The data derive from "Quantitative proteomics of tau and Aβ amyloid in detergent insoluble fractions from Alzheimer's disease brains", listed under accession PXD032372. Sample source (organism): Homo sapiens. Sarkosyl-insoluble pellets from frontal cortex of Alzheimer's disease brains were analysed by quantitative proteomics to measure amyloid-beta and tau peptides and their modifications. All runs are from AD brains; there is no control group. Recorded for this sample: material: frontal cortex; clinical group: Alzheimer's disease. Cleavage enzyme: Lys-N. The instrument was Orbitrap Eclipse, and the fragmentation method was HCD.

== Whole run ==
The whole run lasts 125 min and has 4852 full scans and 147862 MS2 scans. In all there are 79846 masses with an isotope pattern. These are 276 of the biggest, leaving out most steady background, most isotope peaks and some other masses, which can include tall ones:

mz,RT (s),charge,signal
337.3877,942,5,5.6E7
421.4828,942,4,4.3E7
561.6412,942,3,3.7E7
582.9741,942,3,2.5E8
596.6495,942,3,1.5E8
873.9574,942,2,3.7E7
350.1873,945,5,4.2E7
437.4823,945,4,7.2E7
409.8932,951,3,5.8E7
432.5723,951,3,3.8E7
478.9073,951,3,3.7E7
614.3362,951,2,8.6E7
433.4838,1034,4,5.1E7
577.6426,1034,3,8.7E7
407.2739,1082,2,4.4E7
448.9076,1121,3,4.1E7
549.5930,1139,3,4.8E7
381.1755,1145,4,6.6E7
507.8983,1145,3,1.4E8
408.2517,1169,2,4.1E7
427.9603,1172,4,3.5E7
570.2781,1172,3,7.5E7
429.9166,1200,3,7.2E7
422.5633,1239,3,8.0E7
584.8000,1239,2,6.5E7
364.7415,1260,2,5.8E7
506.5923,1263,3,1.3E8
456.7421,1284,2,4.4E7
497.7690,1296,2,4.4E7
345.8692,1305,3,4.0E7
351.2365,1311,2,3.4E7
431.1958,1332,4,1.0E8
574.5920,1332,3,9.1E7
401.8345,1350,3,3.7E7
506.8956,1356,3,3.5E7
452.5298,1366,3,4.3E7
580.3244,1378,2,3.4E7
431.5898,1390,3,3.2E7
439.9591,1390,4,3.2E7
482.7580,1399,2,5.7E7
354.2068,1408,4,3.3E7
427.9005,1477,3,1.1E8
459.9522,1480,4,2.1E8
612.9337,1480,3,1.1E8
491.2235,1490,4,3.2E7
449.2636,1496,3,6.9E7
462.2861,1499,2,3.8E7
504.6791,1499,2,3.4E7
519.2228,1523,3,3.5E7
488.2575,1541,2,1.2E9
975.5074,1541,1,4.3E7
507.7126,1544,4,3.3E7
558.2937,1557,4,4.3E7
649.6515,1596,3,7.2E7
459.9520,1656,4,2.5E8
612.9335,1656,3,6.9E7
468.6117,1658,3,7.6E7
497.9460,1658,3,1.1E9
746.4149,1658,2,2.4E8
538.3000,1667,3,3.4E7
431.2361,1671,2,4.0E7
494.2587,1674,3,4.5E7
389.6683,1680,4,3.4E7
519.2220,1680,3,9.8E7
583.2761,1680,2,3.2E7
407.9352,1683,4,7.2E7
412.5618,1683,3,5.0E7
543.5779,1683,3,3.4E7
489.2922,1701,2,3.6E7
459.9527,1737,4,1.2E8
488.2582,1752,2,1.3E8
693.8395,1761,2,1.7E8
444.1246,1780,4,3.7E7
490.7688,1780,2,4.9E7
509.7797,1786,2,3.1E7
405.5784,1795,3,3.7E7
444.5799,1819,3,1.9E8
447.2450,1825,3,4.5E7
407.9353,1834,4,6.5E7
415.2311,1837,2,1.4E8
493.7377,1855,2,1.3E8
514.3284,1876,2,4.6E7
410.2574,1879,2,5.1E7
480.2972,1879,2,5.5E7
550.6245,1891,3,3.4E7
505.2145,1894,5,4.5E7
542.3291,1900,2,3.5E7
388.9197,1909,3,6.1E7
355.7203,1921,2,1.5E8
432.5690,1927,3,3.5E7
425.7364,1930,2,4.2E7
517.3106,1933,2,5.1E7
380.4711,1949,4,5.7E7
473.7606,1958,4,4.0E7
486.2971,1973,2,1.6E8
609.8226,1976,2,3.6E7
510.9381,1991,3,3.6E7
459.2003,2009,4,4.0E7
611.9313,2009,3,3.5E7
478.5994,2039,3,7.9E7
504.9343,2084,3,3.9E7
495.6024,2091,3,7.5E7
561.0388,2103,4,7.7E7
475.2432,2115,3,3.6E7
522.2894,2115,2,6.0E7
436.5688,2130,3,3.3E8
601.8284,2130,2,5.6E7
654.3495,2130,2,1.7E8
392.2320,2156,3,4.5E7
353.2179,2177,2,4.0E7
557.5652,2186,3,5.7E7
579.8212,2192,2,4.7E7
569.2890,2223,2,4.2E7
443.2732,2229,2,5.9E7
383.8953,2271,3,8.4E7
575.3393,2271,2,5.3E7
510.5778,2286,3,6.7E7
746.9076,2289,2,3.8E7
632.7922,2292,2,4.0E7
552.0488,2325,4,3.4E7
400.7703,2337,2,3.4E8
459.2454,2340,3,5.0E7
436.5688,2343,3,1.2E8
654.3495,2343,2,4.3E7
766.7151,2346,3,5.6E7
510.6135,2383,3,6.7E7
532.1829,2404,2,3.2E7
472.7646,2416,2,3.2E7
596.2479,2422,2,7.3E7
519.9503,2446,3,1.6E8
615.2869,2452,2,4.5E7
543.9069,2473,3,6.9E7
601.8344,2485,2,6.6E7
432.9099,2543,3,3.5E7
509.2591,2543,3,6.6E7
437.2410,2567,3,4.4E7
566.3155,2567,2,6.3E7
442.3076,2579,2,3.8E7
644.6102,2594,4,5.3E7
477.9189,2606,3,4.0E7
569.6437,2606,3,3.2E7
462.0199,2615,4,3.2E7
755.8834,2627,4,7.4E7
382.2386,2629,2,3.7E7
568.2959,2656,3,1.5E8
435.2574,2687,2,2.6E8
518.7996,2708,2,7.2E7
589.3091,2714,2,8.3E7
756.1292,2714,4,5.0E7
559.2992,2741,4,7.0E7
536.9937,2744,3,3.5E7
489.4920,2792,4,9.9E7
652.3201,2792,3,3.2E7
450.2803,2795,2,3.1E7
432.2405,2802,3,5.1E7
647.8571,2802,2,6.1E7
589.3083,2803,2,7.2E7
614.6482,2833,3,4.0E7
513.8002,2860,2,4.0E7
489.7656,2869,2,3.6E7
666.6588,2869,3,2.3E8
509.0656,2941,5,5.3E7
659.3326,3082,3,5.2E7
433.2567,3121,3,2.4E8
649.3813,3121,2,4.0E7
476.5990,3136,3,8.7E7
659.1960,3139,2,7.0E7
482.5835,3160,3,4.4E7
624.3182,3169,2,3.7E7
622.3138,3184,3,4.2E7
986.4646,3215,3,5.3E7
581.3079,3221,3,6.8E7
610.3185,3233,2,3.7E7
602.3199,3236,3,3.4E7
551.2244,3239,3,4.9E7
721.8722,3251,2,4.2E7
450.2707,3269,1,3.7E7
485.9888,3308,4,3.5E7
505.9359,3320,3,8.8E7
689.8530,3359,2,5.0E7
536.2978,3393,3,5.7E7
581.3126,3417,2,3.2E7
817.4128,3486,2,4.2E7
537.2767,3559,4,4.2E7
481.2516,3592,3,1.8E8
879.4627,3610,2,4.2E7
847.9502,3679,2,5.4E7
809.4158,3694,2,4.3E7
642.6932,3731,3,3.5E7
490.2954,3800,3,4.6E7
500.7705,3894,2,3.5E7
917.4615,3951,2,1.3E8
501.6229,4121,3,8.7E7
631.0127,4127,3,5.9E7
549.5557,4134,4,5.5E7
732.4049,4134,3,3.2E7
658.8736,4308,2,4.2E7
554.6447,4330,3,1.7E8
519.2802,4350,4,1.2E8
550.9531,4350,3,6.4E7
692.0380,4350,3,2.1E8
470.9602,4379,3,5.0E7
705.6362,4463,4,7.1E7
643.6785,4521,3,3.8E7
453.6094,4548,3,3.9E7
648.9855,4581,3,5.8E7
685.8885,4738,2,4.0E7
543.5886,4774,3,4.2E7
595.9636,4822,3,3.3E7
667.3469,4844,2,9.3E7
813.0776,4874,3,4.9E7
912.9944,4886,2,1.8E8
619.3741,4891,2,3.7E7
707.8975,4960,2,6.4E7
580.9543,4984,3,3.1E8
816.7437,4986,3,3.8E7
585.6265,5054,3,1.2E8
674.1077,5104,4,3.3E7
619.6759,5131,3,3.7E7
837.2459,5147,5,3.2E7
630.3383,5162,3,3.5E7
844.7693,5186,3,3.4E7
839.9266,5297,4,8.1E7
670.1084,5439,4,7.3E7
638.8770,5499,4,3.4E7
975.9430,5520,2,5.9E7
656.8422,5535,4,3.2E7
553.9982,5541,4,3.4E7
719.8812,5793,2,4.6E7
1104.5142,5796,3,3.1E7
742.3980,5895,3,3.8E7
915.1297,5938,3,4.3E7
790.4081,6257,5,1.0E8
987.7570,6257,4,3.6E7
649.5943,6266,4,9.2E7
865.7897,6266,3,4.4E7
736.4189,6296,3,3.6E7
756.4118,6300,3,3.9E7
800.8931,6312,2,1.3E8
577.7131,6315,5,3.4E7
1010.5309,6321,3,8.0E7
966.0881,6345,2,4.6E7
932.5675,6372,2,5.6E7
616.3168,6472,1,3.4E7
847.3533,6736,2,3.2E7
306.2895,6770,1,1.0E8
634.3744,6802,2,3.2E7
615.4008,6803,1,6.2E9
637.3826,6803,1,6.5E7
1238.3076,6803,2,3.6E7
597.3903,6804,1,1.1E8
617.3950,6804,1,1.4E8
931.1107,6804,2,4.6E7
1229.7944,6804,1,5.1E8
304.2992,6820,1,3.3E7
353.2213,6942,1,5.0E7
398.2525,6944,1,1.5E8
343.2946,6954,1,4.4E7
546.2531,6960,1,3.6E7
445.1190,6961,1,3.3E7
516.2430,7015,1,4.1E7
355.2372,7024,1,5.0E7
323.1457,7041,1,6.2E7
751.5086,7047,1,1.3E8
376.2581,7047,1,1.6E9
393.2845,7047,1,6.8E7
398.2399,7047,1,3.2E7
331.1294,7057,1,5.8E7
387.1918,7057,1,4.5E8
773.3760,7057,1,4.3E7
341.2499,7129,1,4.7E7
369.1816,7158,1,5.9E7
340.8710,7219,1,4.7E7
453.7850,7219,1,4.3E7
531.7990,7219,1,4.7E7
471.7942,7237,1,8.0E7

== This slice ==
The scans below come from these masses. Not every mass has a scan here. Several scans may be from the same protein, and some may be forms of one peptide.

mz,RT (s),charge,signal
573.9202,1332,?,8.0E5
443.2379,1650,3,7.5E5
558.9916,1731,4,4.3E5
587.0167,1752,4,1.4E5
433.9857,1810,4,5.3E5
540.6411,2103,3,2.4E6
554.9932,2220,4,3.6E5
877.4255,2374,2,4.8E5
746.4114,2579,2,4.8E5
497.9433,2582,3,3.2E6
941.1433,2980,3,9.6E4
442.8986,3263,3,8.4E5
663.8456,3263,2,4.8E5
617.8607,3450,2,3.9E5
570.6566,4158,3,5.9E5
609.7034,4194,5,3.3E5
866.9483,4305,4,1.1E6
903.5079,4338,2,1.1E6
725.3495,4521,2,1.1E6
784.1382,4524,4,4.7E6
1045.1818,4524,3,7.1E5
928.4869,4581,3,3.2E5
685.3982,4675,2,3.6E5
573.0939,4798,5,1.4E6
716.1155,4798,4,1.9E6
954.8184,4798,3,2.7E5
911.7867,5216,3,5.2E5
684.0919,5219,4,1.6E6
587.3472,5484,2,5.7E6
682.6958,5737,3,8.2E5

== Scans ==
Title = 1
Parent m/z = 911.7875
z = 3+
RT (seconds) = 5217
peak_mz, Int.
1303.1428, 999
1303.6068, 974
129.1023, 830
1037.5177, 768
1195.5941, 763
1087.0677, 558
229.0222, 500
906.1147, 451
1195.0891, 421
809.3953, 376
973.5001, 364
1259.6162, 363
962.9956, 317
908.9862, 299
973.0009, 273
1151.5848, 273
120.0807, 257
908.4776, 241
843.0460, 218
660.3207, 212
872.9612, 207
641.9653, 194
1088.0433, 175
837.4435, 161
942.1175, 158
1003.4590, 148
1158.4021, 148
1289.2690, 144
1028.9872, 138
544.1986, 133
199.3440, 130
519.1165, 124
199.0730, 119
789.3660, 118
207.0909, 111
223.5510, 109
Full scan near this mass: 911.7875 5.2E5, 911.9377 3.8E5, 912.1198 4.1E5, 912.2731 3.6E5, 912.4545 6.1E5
Annotated peaks: 120.0807 = F immonium, 660.3207 = b6+, 789.3660 = b7+, 809.3953 = y6+, 837.4435 = y14++, 872.9612 = y15++, 906.1147 = parent-NH3+++, 908.4776 = y16++, 908.9862 = y16++ M+1, 962.9956 = b18++, 973.0009 = y17++, 973.5001 = y17++ M+1, 1003.4590 = y8-H2O+, 1037.5177 = y18++, 1087.0677 = y19++, 1151.5848 = y20++, 1195.0891 = y21++, 1195.5941 = y21++ M+1, 1259.6162 = y22++, 1303.1428 = y23++
Possible peptides:
- KSESEVEEAAAIIAQRPDNPREFF	good, 90%

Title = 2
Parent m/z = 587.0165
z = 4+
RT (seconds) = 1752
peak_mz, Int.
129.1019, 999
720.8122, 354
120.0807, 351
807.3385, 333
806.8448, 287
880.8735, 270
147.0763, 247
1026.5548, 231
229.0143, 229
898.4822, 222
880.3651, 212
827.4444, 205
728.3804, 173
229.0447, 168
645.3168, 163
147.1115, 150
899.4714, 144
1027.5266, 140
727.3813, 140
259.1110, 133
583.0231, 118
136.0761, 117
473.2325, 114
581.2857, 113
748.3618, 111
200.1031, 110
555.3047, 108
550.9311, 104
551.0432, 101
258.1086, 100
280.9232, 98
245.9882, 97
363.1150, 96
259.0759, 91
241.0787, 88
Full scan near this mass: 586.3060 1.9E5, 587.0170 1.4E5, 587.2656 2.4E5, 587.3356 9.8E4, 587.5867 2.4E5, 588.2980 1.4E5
Annotated peaks: 120.0807 = F immonium, 129.1019 = y1-H2O+, 147.1115 = y1+, 473.2325 = b4+, 720.8122 = y11++, 806.8448 = y13++, 880.3651 = y14++, 880.8735 = y14++ M+1
Possible peptides:
- KEQSIFGDHRDEEEETHMK	good, 90%

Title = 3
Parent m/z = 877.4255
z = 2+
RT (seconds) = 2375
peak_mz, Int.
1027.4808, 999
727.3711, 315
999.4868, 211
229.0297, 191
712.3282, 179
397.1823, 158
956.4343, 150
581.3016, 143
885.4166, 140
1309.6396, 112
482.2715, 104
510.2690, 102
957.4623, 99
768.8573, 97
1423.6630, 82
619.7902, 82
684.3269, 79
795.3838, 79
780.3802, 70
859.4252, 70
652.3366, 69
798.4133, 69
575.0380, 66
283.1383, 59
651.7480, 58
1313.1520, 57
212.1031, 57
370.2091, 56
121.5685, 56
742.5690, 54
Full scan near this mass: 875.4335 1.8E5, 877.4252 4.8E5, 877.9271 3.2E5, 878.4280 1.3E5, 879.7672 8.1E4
Annotated peaks: 212.1031 = int PGG, 283.1383 = int APGG, 397.1823 = int PGGAGG, 619.7902 = b13++, 712.3282 = b16++, 727.3711 = y10+, 795.3838 = b18-H2O++, 798.4133 = y11+, 885.4166 = b8+, 956.4343 = b9+, 999.4868 = a10+, 1027.4808 = b10+, 1423.6630 = b16+
Possible peptides:
- AAEAREQEAAPGGAGGLAAG	good, 90%

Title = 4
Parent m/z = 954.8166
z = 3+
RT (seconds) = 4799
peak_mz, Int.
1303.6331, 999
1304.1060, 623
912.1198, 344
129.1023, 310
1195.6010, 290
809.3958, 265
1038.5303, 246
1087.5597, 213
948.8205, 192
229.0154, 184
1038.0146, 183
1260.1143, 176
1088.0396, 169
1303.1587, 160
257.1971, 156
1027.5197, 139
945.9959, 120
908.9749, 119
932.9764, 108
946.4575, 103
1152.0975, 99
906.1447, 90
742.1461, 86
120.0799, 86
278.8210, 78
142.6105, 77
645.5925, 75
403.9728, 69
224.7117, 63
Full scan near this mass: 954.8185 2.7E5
Annotated peaks: 120.0799 = F immonium, 129.1023 = b2++, 257.1971 = b2+, 809.3958 = y6+, 908.9749 = y16++, 912.1198 = y24+++, 948.8205 = parent-H2O+++, 1027.5197 = b19++, 1038.0146 = y18++, 1087.5597 = y19++, 1195.6010 = y21++, 1260.1143 = y22++, 1303.6331 = y23++
Possible peptides:
- KKSESEVEEAAAIIAQ[Deamidated]RPDNPREFF	fair, 75%
- another sequence or form	speculative, 25%

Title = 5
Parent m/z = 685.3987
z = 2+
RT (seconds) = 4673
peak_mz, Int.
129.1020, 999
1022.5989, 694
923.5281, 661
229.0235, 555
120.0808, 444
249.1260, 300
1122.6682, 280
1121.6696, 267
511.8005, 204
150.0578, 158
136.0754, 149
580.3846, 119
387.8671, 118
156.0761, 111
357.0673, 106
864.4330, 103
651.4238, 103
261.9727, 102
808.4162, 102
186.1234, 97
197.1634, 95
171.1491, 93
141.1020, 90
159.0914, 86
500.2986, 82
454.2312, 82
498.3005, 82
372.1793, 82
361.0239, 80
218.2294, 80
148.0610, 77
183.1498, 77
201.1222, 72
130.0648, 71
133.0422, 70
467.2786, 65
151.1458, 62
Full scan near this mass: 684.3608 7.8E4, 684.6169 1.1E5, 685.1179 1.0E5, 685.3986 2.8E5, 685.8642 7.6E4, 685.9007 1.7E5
Annotated peaks: 150.0578 = y1+, 249.1260 = y2+, 511.8005 = b11++, 580.3846 = b6+, 651.4238 = b7+, 923.5281 = b10+, 1022.5989 = b11+, 1121.6696 = b12+, 1122.6682 = b12+ M+1
Possible peptides:
- KLGPALATGNVVVM	good, 90%

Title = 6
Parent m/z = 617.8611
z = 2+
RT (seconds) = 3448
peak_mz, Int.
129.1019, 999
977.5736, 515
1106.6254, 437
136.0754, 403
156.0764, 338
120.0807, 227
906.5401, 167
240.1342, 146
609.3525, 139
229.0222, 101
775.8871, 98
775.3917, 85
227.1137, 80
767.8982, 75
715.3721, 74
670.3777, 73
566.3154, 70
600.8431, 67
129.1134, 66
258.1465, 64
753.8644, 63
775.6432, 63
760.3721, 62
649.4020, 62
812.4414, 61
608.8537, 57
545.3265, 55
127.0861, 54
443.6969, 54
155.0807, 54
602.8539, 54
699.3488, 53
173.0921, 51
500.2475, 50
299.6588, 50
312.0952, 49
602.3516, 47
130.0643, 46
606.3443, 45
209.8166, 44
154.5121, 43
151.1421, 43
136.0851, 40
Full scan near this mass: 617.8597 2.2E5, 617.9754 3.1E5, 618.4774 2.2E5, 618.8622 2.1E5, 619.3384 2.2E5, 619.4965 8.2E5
Annotated peaks: 129.1134 = R immonium, 136.0754 = Y immonium, 240.1342 = b2-H2O+, 258.1465 = b2+, 608.8537 = parent-H2O++, 609.3525 = parent-NH3++, 649.4020 = y5+, 906.5401 = y8+, 977.5736 = y9+, 1106.6254 = y10+
Possible peptides:
- KEAGSIVRLYV	good, 90%

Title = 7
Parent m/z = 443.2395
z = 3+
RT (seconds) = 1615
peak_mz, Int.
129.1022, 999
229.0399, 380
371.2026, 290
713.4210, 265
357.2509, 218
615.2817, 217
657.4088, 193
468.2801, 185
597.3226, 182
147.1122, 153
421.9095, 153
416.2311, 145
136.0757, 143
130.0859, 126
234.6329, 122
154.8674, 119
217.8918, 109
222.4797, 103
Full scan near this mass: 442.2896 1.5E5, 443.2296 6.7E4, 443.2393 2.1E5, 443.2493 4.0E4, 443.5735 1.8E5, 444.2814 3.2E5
Annotated peaks: 129.1022 = y1-H2O+, 130.0859 = y1-NH3+, 147.1122 = y1+, 234.6329 = b5++, 357.2509 = y3+, 371.2026 = b4+, 421.9095 = parent-CH4SO+++, 468.2801 = y4-H2O+, 597.3226 = y5-NH3+, 615.2817 = b6+, 713.4210 = y6+
Possible peptides:
- KGQGPM[Oxidation]VQEPLK	good, 90%

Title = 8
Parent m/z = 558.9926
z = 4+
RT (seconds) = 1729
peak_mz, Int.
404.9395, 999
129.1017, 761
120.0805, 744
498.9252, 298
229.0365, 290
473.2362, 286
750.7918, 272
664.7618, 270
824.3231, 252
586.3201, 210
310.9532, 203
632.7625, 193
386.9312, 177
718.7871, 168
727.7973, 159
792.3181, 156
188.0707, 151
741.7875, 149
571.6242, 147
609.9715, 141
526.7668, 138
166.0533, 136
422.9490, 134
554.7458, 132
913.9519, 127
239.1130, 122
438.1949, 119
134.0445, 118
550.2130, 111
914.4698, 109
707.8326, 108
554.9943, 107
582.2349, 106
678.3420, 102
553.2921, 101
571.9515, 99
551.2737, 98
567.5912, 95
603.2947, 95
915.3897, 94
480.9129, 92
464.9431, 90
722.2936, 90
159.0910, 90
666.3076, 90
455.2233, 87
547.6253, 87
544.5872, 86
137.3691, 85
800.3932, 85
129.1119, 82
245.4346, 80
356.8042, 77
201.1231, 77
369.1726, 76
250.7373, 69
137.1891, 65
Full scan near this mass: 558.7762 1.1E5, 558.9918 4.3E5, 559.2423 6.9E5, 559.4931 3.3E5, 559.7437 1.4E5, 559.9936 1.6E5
Compared with scan 2, this peptide measures about 112.10 Da lighter. Recurring here: scan 2's b4+. Moved by the same mass, divided by the ion's charge: scan 2's y11++ to 664.7618 (y10++ here), y13++ to 750.7918 (y12++ here), y14++ to 824.3231 (y13++ here).
Annotated peaks: 120.0805 = F immonium, 166.0533 = y1+, 239.1130 = y2-CH4SO+, 369.1726 = b3-NH3+, 455.2233 = b4-H2O+, 473.2362 = b4+, 567.5912 = b14+++, 586.3201 = b5+, 632.7625 = y10-CH4SO++, 664.7618 = y10++, 718.7871 = y12-CH4SO++, 741.7875 = y12-H2O++, 750.7918 = y12++, 792.3181 = y13-CH4SO++, 824.3231 = y13++
Possible peptides:
- KEQSIFGDHRDEEEETHM[Oxidation]	good, 90%

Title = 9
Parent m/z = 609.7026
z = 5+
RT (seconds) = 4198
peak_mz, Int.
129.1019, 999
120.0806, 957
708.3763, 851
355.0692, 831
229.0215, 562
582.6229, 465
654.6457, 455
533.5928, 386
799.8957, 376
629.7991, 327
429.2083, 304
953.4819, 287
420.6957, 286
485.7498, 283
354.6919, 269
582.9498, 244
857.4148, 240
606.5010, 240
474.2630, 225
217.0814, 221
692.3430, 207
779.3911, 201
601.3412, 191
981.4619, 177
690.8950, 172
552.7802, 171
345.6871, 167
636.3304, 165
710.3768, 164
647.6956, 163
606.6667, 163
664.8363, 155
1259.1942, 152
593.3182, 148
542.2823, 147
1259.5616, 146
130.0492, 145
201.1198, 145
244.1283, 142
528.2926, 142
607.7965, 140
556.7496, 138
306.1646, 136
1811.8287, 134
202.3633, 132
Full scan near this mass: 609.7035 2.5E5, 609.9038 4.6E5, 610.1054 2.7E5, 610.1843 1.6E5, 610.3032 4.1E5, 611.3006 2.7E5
Annotated peaks: 120.0806 = F immonium, 217.0814 = int SE, 244.1283 = b2+, 306.1646 = y5++, 345.6871 = y6-H2O++, 354.6919 = y6++, 420.6957 = b7-NH3++, 429.2083 = b7++, 474.2630 = y4+, 485.7498 = b8++, 533.5928 = y14+++, 582.6229 = y15+++, 593.3182 = y5-H2O+, 629.7991 = y11++, 654.6457 = y17+++, 692.3430 = y18+++, 708.3763 = y6+, 799.8957 = y14++, 857.4148 = b7+, 953.4819 = b8-NH3+, 981.4619 = y17++
Possible peptides:
- KDRINDDLISEFPDKFGSC[Carbamidomethyl]VPHTTRP	good, 90%

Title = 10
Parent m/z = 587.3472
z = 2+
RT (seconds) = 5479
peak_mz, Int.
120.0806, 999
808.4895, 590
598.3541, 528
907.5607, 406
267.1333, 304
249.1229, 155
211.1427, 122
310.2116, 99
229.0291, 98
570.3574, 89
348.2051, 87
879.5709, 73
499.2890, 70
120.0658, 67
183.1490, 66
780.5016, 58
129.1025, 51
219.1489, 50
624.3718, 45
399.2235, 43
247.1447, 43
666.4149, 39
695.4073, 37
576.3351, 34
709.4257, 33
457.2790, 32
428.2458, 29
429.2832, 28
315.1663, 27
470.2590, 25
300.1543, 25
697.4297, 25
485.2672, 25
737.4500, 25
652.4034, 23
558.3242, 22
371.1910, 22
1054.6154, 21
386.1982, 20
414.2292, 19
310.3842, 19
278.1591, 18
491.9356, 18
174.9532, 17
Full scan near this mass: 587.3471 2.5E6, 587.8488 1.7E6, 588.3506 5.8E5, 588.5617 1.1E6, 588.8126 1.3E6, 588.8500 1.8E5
Annotated peaks: 120.0658 = y1+, 120.0806 = F immonium, 183.1490 = int PL-CO, 211.1427 = int PL, 219.1489 = int VF-CO, 247.1447 = int VF, 249.1229 = y2-H2O+, 267.1333 = y2+, 300.1543 = int ADI, 310.2116 = int VPL, 315.1663 = b3+, 348.2051 = b7++, 371.1910 = int ADIA, 399.2235 = int DIAV, 428.2458 = b4+, 457.2790 = int PLVF, 499.2890 = b5+, 558.3242 = y5-H2O+, 570.3574 = a6+, 576.3351 = y5+, 598.3541 = b6+, 695.4073 = b7+, 808.4895 = b8+, 907.5607 = b9+, 1054.6154 = b10+
Possible peptides:
- KADIAVPLVFT	firm, 99%

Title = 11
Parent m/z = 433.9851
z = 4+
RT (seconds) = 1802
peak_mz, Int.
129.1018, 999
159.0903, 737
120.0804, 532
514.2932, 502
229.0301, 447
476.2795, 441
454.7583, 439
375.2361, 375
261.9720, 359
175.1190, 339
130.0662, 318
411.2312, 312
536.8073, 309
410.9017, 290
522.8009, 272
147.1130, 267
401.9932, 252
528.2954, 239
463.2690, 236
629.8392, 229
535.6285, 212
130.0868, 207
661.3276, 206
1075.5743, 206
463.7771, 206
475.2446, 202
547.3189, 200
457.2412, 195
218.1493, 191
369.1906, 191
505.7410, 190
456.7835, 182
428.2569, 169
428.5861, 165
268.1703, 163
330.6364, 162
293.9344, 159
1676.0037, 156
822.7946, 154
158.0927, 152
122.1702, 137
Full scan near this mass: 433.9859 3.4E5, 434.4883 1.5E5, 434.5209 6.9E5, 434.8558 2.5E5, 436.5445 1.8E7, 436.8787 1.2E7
Annotated peaks: 120.0804 = F immonium, 129.1018 = y1-H2O+, 130.0868 = y1-NH3+, 147.1130 = y1+, 159.0903 = W immonium, 218.1493 = y2+, 454.7583 = b7-NH3++, 457.2412 = y4-H2O+, 463.2690 = b7++, 475.2446 = y4+, 528.2954 = b8-NH3++, 536.8073 = b8++, 629.8392 = b9++, 661.3276 = y5+
Possible peptides:
- KRINREQFWEQAK	good, 90%

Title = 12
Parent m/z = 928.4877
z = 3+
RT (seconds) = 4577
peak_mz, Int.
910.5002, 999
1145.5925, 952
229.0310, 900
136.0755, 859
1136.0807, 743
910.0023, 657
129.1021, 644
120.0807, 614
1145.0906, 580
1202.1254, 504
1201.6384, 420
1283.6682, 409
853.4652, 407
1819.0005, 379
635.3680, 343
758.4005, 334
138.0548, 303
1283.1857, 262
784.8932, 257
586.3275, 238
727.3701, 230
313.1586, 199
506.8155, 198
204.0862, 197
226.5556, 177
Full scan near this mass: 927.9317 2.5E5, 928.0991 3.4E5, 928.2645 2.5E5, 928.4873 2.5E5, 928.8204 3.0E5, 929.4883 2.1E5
Annotated peaks: 120.0807 = F immonium, 136.0755 = Y immonium, 635.3680 = b14++, 853.4652 = b18++, 910.0023 = b19++, 910.5002 = b19++ M+1, 1136.0807 = b24-H2O++, 1145.0906 = b24++, 1145.5925 = b24++ M+1, 1201.6384 = b25++, 1283.1857 = b26++, 1819.0005 = b19+
Possible peptides:
- KGPKGLGFSIAGGVGNQHIPGDNSIYVT	tentative, 60%
- another sequence or form	tentative, 40%

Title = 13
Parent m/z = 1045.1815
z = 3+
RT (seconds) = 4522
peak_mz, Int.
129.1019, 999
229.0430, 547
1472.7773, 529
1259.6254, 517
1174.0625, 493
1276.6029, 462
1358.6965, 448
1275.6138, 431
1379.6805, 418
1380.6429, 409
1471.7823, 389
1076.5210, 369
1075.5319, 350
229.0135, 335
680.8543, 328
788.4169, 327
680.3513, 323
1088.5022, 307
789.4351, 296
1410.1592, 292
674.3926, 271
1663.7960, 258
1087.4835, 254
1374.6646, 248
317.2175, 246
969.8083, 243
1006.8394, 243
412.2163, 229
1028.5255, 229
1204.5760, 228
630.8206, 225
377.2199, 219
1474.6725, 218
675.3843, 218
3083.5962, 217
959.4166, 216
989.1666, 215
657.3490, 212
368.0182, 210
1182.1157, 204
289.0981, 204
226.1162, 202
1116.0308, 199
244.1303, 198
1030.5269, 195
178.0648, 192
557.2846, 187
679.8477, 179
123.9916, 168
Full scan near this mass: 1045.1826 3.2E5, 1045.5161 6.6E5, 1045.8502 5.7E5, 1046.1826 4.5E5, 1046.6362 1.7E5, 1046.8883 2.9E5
Annotated peaks: 317.2175 = y3+, 377.2199 = b3+, 412.2163 = int PTVN, 557.2846 = b11-NH3++, 657.3490 = b6-NH3+, 674.3926 = b6+, 679.8477 = b13++, 788.4169 = b7+, 1075.5319 = y10+, 1116.0308 = b21++, 1204.5760 = y11+, 1259.6254 = b12+, 1275.6138 = y12+, 1358.6965 = b13+, 1374.6646 = y13+, 1471.7823 = b14+, 1472.7773 = b14+ M+1
Possible peptides:
- KTFPTVNPSTGEVIC[Carbamidomethyl]QVAEGDKEDVDKAV	good, 90%

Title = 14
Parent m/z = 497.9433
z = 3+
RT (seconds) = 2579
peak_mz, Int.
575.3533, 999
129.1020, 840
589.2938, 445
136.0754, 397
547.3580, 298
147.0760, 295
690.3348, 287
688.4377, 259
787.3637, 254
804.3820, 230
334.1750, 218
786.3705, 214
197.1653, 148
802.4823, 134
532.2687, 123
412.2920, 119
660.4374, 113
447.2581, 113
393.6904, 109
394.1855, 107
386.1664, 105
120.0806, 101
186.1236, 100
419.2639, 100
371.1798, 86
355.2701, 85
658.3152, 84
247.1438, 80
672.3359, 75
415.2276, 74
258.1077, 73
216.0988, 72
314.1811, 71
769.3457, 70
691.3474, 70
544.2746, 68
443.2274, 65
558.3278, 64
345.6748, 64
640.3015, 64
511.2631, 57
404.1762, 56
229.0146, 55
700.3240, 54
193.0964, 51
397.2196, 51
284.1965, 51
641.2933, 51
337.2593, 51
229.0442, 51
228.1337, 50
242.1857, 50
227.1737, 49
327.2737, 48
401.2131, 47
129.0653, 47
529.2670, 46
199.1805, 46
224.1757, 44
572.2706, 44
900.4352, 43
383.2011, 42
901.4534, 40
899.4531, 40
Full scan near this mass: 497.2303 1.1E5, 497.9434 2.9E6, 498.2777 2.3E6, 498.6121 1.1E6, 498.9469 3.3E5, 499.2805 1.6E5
Annotated peaks: 129.0653 = y2-H2O+, 136.0754 = Y immonium, 147.0760 = y2+, 186.1236 = int GK, 199.1805 = int IL-CO, 216.0988 = int NT, 224.1757 = b2-H2O+, 227.1737 = int IL, 228.1337 = int IN, 242.1857 = b2+, 258.1077 = y3-H2O+, 284.1965 = int ILG, 314.1811 = int GKQ, 327.2737 = a3+, 334.1750 = int LGY, 337.2593 = b3-H2O+, 345.6748 = y7++, 355.2701 = b3+, 386.1664 = y4-H2O+, 393.6904 = y8-H2O++, 394.1855 = y8-NH3++, 401.2131 = int NTGK, 404.1762 = y4+, 412.2920 = b4+, 415.2276 = int TGKQ, 443.2274 = int GKQE, 447.2581 = int ILGY, 532.2687 = y5+, 547.3580 = a5+, 558.3278 = b5-NH3+, 572.2706 = y6-NH3+, 575.3533 = b5+, 589.2938 = y6+, 672.3359 = y7-H2O+, 688.4377 = b6+, 690.3348 = y7+, 786.3705 = y8-H2O+, 787.3637 = y8-NH3+, 802.4823 = b7+, 804.3820 = y8+, 899.4531 = y9-H2O+, 900.4352 = y9-NH3+
Possible peptides:
- KILGYINTGKQEGA	firm, 99%

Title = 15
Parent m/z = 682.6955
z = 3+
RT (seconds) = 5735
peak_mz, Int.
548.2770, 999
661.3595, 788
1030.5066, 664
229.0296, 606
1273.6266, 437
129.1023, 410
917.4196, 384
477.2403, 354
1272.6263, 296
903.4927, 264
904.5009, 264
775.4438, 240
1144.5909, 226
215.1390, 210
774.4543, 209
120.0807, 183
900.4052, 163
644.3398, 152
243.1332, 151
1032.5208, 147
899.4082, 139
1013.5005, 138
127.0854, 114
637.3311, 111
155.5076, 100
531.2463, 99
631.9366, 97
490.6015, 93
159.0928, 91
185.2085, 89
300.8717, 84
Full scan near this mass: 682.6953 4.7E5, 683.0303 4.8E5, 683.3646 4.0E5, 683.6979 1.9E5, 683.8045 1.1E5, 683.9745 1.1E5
Annotated peaks: 215.1390 = int TL, 243.1332 = int IE, 477.2403 = y4+, 531.2463 = y5-NH3+, 548.2770 = y5+, 644.3398 = y6-NH3+, 661.3595 = y6+, 774.4543 = y7+, 899.4082 = b9-H2O+, 900.4052 = b9-NH3+, 903.4927 = y8+, 904.5009 = y8+ M+1, 917.4196 = b9+, 1030.5066 = b10+, 1272.6263 = b12+, 1273.6266 = b12+ M+1
Possible peptides:
- KGLGTDEDTLIEILASRTN	good, 90%

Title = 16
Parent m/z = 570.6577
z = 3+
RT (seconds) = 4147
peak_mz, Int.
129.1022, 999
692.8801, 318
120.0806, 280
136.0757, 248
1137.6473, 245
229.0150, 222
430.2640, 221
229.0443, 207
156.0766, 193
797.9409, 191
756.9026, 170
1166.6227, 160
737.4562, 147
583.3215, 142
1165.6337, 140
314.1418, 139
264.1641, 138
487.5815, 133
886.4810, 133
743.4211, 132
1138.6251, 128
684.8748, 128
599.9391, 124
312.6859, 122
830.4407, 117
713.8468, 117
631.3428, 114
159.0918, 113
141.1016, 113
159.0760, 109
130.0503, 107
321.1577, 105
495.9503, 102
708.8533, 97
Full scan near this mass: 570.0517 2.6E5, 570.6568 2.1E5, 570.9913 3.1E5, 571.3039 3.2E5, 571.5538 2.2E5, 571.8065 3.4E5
Annotated peaks: 136.0757 = Y immonium, 159.0918 = b3++, 264.1641 = b5++, 312.6859 = b6++, 430.2640 = b4+, 583.3215 = y11-H2O++, 692.8801 = b13++, 737.4562 = b7+, 797.9409 = b15++, 886.4810 = y8+, 1165.6337 = y11-H2O+, 1166.6227 = y11-NH3+
Possible peptides:
- KTSLPPISPGRYSPIP	firm, 99%

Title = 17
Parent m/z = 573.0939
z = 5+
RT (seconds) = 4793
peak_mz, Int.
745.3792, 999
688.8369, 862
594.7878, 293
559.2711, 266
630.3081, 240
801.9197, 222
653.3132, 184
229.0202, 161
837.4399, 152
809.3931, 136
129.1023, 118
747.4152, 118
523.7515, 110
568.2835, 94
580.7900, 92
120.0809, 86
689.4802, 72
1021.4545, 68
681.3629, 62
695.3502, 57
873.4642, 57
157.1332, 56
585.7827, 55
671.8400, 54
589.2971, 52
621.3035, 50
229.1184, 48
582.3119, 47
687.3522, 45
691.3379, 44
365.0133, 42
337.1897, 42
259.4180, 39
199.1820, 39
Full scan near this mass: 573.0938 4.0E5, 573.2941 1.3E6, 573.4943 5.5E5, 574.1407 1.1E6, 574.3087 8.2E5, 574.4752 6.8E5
Annotated peaks: 120.0809 = F immonium, 129.1023 = b2++, 229.1184 = int EV, 523.7515 = b9++, 559.2711 = b10++, 582.3119 = y15+++, 585.7827 = b11-H2O++, 589.2971 = y9++, 594.7878 = b11++, 621.3035 = b12-H2O++, 630.3081 = b12++, 653.3132 = y10++, 688.8369 = y11++, 695.3502 = y5+, 745.3792 = y12++, 801.9197 = y13++, 809.3931 = y6+, 837.4399 = y14++
Possible peptides:
- KKSESEVEEAAAIIAQRPDNPREFF	firm, 99%

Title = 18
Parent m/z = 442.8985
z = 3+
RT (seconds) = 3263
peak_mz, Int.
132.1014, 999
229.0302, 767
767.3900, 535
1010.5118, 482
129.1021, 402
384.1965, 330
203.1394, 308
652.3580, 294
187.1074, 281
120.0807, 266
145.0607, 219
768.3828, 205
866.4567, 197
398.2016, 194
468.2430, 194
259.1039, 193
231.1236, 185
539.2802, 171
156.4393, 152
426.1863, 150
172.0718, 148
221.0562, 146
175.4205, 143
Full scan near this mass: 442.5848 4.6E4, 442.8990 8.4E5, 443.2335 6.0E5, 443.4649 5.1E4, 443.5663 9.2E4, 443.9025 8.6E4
Annotated peaks: 132.1014 = y1+, 145.0607 = int SG, 172.0718 = int GN, 187.1074 = int VS, 203.1394 = y2+, 259.1039 = int SGN, 384.1965 = b6++, 398.2016 = a3+, 426.1863 = b3+, 468.2430 = b8-H2O++, 539.2802 = b4+, 652.3580 = b5+, 767.3900 = b6+, 866.4567 = b7+, 1010.5118 = b9+
Possible peptides:
- KHC[Carbamidomethyl]ILDVSGNAI	firm, 99%

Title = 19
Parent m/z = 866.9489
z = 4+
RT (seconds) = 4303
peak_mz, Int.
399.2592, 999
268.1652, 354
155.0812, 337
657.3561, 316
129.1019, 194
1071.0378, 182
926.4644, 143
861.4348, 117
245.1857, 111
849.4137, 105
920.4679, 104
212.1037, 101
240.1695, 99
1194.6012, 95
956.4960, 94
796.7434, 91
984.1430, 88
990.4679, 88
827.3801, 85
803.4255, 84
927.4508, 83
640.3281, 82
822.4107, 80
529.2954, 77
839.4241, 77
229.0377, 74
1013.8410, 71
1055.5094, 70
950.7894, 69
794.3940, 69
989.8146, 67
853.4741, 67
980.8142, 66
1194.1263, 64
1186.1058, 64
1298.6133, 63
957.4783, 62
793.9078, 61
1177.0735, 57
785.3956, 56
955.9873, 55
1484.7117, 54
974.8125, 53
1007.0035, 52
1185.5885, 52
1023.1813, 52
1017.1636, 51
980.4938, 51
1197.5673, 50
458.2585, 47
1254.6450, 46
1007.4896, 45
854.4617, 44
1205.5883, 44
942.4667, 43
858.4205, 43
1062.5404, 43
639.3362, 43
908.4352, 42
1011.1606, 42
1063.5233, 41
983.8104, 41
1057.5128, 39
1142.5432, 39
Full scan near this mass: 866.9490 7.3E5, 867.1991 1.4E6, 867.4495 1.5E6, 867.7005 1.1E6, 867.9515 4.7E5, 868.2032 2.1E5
Annotated peaks: 245.1857 = y2+, 268.1652 = int PVA, 399.2592 = y4+, 458.2585 = b4+, 529.2954 = b5+, 639.3362 = b6-H2O+, 640.3281 = b6-NH3+, 657.3561 = b6+, 785.3956 = b15-NH3++, 793.9078 = b15++, 822.4107 = b16++, 853.4741 = b8+, 920.4679 = b18++, 955.9873 = b19++, 956.4960 = b19++ M+1, 989.8146 = b29+++, 1071.0378 = b21++, 1177.0735 = b23++
Possible peptides:
- KESLAQPVSDSSKTQGPVATEPDKDQGSVVPGLL	good, 90%

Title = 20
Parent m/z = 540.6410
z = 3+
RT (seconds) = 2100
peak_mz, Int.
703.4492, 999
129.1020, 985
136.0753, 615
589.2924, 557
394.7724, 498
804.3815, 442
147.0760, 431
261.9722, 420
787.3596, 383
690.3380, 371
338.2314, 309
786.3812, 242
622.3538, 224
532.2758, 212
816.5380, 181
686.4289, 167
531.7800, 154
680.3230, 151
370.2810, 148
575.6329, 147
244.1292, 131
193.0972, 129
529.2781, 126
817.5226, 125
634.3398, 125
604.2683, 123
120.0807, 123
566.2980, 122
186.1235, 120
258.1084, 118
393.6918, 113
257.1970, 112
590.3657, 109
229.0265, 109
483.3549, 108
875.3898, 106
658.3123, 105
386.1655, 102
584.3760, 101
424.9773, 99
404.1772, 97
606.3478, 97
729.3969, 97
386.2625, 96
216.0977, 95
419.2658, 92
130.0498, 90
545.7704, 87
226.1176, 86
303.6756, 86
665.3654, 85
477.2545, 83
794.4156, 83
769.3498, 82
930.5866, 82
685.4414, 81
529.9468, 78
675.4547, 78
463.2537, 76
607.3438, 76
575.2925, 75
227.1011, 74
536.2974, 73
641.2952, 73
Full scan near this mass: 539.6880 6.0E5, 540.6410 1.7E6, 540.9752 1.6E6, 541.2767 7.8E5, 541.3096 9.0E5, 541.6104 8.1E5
Against scan 14, this peptide measures about 128.09 Da heavier. Shared peaks include that scan's y2+, y4+, y5+, y6+, y7+ and y8+. Shifted by that mass: that scan's b2+ to 370.2810 (b3+ here), b5+ to 703.4492 (b6+ here), b6+ to 816.5380 (b7+ here).
Annotated peaks: 129.1020 = b2++, 136.0753 = Y immonium, 147.0760 = y2+, 186.1235 = int GK, 216.0977 = int NT, 257.1970 = b2+, 258.1084 = y3-H2O+, 370.2810 = b3+, 386.1655 = y4-H2O+, 393.6918 = y8-H2O++, 404.1772 = y4+, 532.2758 = y5+, 589.2924 = y6+, 675.4547 = a6+, 685.4414 = b6-H2O+, 686.4289 = b6-NH3+, 690.3380 = y7+, 703.4492 = b6+, 786.3812 = y8-H2O+, 787.3596 = y8-NH3+, 804.3815 = y8+, 816.5380 = b7+
Possible peptides:
- KKILGYINTGKQEGA	firm, 99%

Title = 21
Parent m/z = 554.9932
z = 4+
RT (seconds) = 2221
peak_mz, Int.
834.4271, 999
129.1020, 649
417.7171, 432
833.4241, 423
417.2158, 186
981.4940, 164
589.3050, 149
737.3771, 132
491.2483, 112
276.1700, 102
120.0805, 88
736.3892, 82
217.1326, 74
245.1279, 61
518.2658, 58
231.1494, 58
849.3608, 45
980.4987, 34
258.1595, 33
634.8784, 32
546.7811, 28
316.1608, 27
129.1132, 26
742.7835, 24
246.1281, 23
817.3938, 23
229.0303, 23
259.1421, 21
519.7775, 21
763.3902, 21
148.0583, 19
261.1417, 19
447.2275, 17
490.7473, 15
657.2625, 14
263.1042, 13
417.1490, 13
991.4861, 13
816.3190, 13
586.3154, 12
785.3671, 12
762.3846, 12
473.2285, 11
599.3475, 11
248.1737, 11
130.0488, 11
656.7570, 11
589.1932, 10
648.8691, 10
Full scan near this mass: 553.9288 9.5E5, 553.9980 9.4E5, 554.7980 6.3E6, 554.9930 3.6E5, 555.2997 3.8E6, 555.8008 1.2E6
Against scan 8, this peptide measures about 16.00 Da lighter. Shared peaks include scan 8's b4+ and b5+. Shifted by that mass, divided by the ion's charge: scan 8's y10++ to 656.7570, y12++ to 742.7835, y13++ to 816.3190.
Annotated peaks: 120.0805 = F immonium, 129.1132 = R immonium, 473.2285 = b4+, 586.3154 = b5+, 656.7570 = y10++, 657.2625 = y10++ M+1, 742.7835 = y12++, 816.3190 = y13++
Possible peptides:
- KEQSIFGDHRDEEEETHM	tentative, 60%
- another sequence or form	tentative, 40%
Probably mixed in: KFPFAANSRA/2 at m/z 554.80, with 276.1700 = b2+, 447.2275 = y4+, 518.2658 = y5+, 589.3050 = y6+, 833.4241 = y8+

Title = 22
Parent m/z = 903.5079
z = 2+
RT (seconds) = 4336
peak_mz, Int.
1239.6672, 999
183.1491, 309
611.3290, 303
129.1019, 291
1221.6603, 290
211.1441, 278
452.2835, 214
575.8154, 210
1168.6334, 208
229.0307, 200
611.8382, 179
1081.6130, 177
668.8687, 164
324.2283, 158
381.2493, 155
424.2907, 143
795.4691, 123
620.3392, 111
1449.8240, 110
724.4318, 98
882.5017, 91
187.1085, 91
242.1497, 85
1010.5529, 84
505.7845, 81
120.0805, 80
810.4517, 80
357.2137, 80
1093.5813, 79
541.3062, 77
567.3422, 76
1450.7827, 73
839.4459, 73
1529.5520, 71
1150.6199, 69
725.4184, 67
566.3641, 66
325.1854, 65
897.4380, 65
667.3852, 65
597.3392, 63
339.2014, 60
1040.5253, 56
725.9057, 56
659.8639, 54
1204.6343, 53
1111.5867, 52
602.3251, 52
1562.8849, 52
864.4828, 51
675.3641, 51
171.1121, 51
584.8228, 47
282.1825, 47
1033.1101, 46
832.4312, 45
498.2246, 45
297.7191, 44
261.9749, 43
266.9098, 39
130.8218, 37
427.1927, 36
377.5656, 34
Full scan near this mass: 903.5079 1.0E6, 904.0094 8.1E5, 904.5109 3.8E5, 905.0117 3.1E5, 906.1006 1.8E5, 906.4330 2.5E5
Annotated peaks: 171.1121 = int LG, 183.1491 = int PI-CO, 187.1085 = y2+, 211.1441 = int PI, 242.1497 = int QI, 282.1825 = int API, 324.2283 = int PIL, 325.1854 = int PVQ, 339.2014 = y4-H2O+, 357.2137 = y4+, 381.2493 = int PILG, 452.2835 = int PILGA, 505.7845 = b10++, 541.3062 = b11++, 566.3641 = b5+, 567.3422 = y6+, 575.8154 = b12-H2O++, 584.8228 = b12++, 611.3290 = b13-H2O++, 620.3392 = b13++, 659.8639 = b14-H2O++, 668.8687 = b14++, 724.4318 = b7+, 725.4184 = y8+, 795.4691 = b8+, 810.4517 = b17++, 864.4828 = b9-H2O+, 882.5017 = b9+, 1010.5529 = b10+, 1081.6130 = b11+, 1150.6199 = b12-H2O+, 1168.6334 = b12+, 1221.6603 = b13-H2O+, 1239.6672 = b13+, 1449.8240 = b15+, 1562.8849 = b16+
Possible peptides:
- KPVQISAASQASAPILGAP	firm, 99%

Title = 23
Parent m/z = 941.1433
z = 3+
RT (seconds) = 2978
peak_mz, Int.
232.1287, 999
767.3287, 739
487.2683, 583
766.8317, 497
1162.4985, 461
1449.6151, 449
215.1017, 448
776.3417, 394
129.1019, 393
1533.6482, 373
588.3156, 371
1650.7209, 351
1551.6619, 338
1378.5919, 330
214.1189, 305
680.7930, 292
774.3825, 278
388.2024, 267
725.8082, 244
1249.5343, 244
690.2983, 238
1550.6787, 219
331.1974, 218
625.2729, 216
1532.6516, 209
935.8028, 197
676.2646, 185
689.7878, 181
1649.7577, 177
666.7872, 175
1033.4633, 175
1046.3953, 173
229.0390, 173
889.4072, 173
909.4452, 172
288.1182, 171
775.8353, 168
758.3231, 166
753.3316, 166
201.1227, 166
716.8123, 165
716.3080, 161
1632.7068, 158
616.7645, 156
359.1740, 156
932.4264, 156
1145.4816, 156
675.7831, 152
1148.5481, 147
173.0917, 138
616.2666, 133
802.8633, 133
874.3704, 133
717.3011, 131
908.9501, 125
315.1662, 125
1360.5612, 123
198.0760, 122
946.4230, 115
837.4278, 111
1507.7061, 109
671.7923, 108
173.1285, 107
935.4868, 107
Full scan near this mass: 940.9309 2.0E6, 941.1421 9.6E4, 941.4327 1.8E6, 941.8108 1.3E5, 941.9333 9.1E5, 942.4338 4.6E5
Annotated peaks: 129.1019 = y1-H2O+, 837.4278 = b15++, 1148.5481 = y10+
Possible peptides:
- KSRVVGNPFDSKTEQGPQVDETQFK	tentative, 60%
- another sequence or form	tentative, 40%
Probably mixed in: KC[Carbamidomethyl]VVTGEDGSESEATVNV/2 at m/z 940.93, with 232.1287 = y2+, 331.1974 = y3+, 388.2024 = b3+, 487.2683 = b4+, 588.3156 = b5+, 774.3825 = b7+, 889.4072 = b8+, 1033.4633 = b10+, 1162.4985 = b11+, 1249.5343 = b12+, 1449.6151 = b14+

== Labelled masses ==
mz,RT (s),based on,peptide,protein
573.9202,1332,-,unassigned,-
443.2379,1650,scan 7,KGQGPM[Oxidation]VQEPLK,MAP6
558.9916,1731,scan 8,KEQSIFGDHRDEEEETHM[Oxidation],DBN1
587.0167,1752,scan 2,KEQSIFGDHRDEEEETHMK,DBN1
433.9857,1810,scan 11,KRINREQFWEQAK,DBN1
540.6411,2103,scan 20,KKILGYINTGKQEGA,ALDH2
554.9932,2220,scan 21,KEQSIFGDHRDEEEETHM (uncertain),"DBN1, if the peptide is right"
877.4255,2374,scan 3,AAEAREQEAAPGGAGGLAAG,MAP6
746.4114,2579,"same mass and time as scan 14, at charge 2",KILGYINTGKQEGA,ALDH2
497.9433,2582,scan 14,KILGYINTGKQEGA,ALDH2
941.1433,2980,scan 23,KSRVVGNPFDSKTEQGPQVDETQFK (uncertain),"ALDH2, if the peptide is right"
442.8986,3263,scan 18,KHC[Carbamidomethyl]ILDVSGNAI,DLG2 (or a close relative)
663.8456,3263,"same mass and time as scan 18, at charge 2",KHC[Carbamidomethyl]ILDVSGNAI,DLG2 (or a close relative)
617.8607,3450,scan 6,KEAGSIVRLYV,DLG2 (or a close relative)
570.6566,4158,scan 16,KTSLPPISPGRYSPIP,DLG2
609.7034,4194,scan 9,KDRINDDLISEFPDKFGSC[Carbamidomethyl]VPHTTRP,DLG2 (or a close relative)
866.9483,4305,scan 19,KESLAQPVSDSSKTQGPVATEPDKDQGSVVPGLL,MAP6
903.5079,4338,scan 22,KPVQISAASQASAPILGAP,MAP6
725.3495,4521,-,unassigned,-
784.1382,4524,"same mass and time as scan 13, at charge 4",KTFPTVNPSTGEVIC[Carbamidomethyl]QVAEGDKEDVDKAV,ALDH2
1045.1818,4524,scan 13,KTFPTVNPSTGEVIC[Carbamidomethyl]QVAEGDKEDVDKAV,ALDH2
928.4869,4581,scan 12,KGPKGLGFSIAGGVGNQHIPGDNSIYVT (uncertain),"DLG2 (or a close relative), if the peptide is right"
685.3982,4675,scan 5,KLGPALATGNVVVM,ALDH2
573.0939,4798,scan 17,KKSESEVEEAAAIIAQRPDNPREFF,DBN1
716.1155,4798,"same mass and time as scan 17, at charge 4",KKSESEVEEAAAIIAQRPDNPREFF,DBN1
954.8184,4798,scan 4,KKSESEVEEAAAIIAQ[Deamidated]RPDNPREFF (uncertain),"DBN1, if the peptide is right"
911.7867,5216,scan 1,KSESEVEEAAAIIAQRPDNPREFF,DBN1
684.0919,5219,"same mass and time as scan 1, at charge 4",KSESEVEEAAAIIAQRPDNPREFF,DBN1
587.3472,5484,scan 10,KADIAVPLVFT,MAP6
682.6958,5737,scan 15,KGLGTDEDTLIEILASRTN,ANXA1

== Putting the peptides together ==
- Scans 1, 2, 8, 11 and 17: 5 peptides of Drebrin (DBN1, Q16643). These scans cover residues 173-185 and 252-294 of its 649 residues. Scans 4 and 21 may belong here too.
- Scans 3, 7, 10, 19 and 22: 5 peptides of Microtubule-associated protein 6 (MAP6, Q96JE9). These scans cover residues 21-31, 176-194, 209-228 and 438-483 of its 813 residues.
- Scans 5, 13, 14 and 20: 4 peptides of Aldehyde dehydrogenase, mitochondrial (ALDH2, P05091). These scans cover residues 52-80, 195-208 and 368-382 of its 517 residues. Scan 23 may belong here too.
- Scans 6, 9, 16 and 18: 4 peptides of Disks large homolog 2 (DLG2, Q15700). These scans cover residues 171-181, 316-331, 690-715 and 770-781 of its 870 residues. 3 of the peptides could also come from a close relative. Scan 12 may belong here too.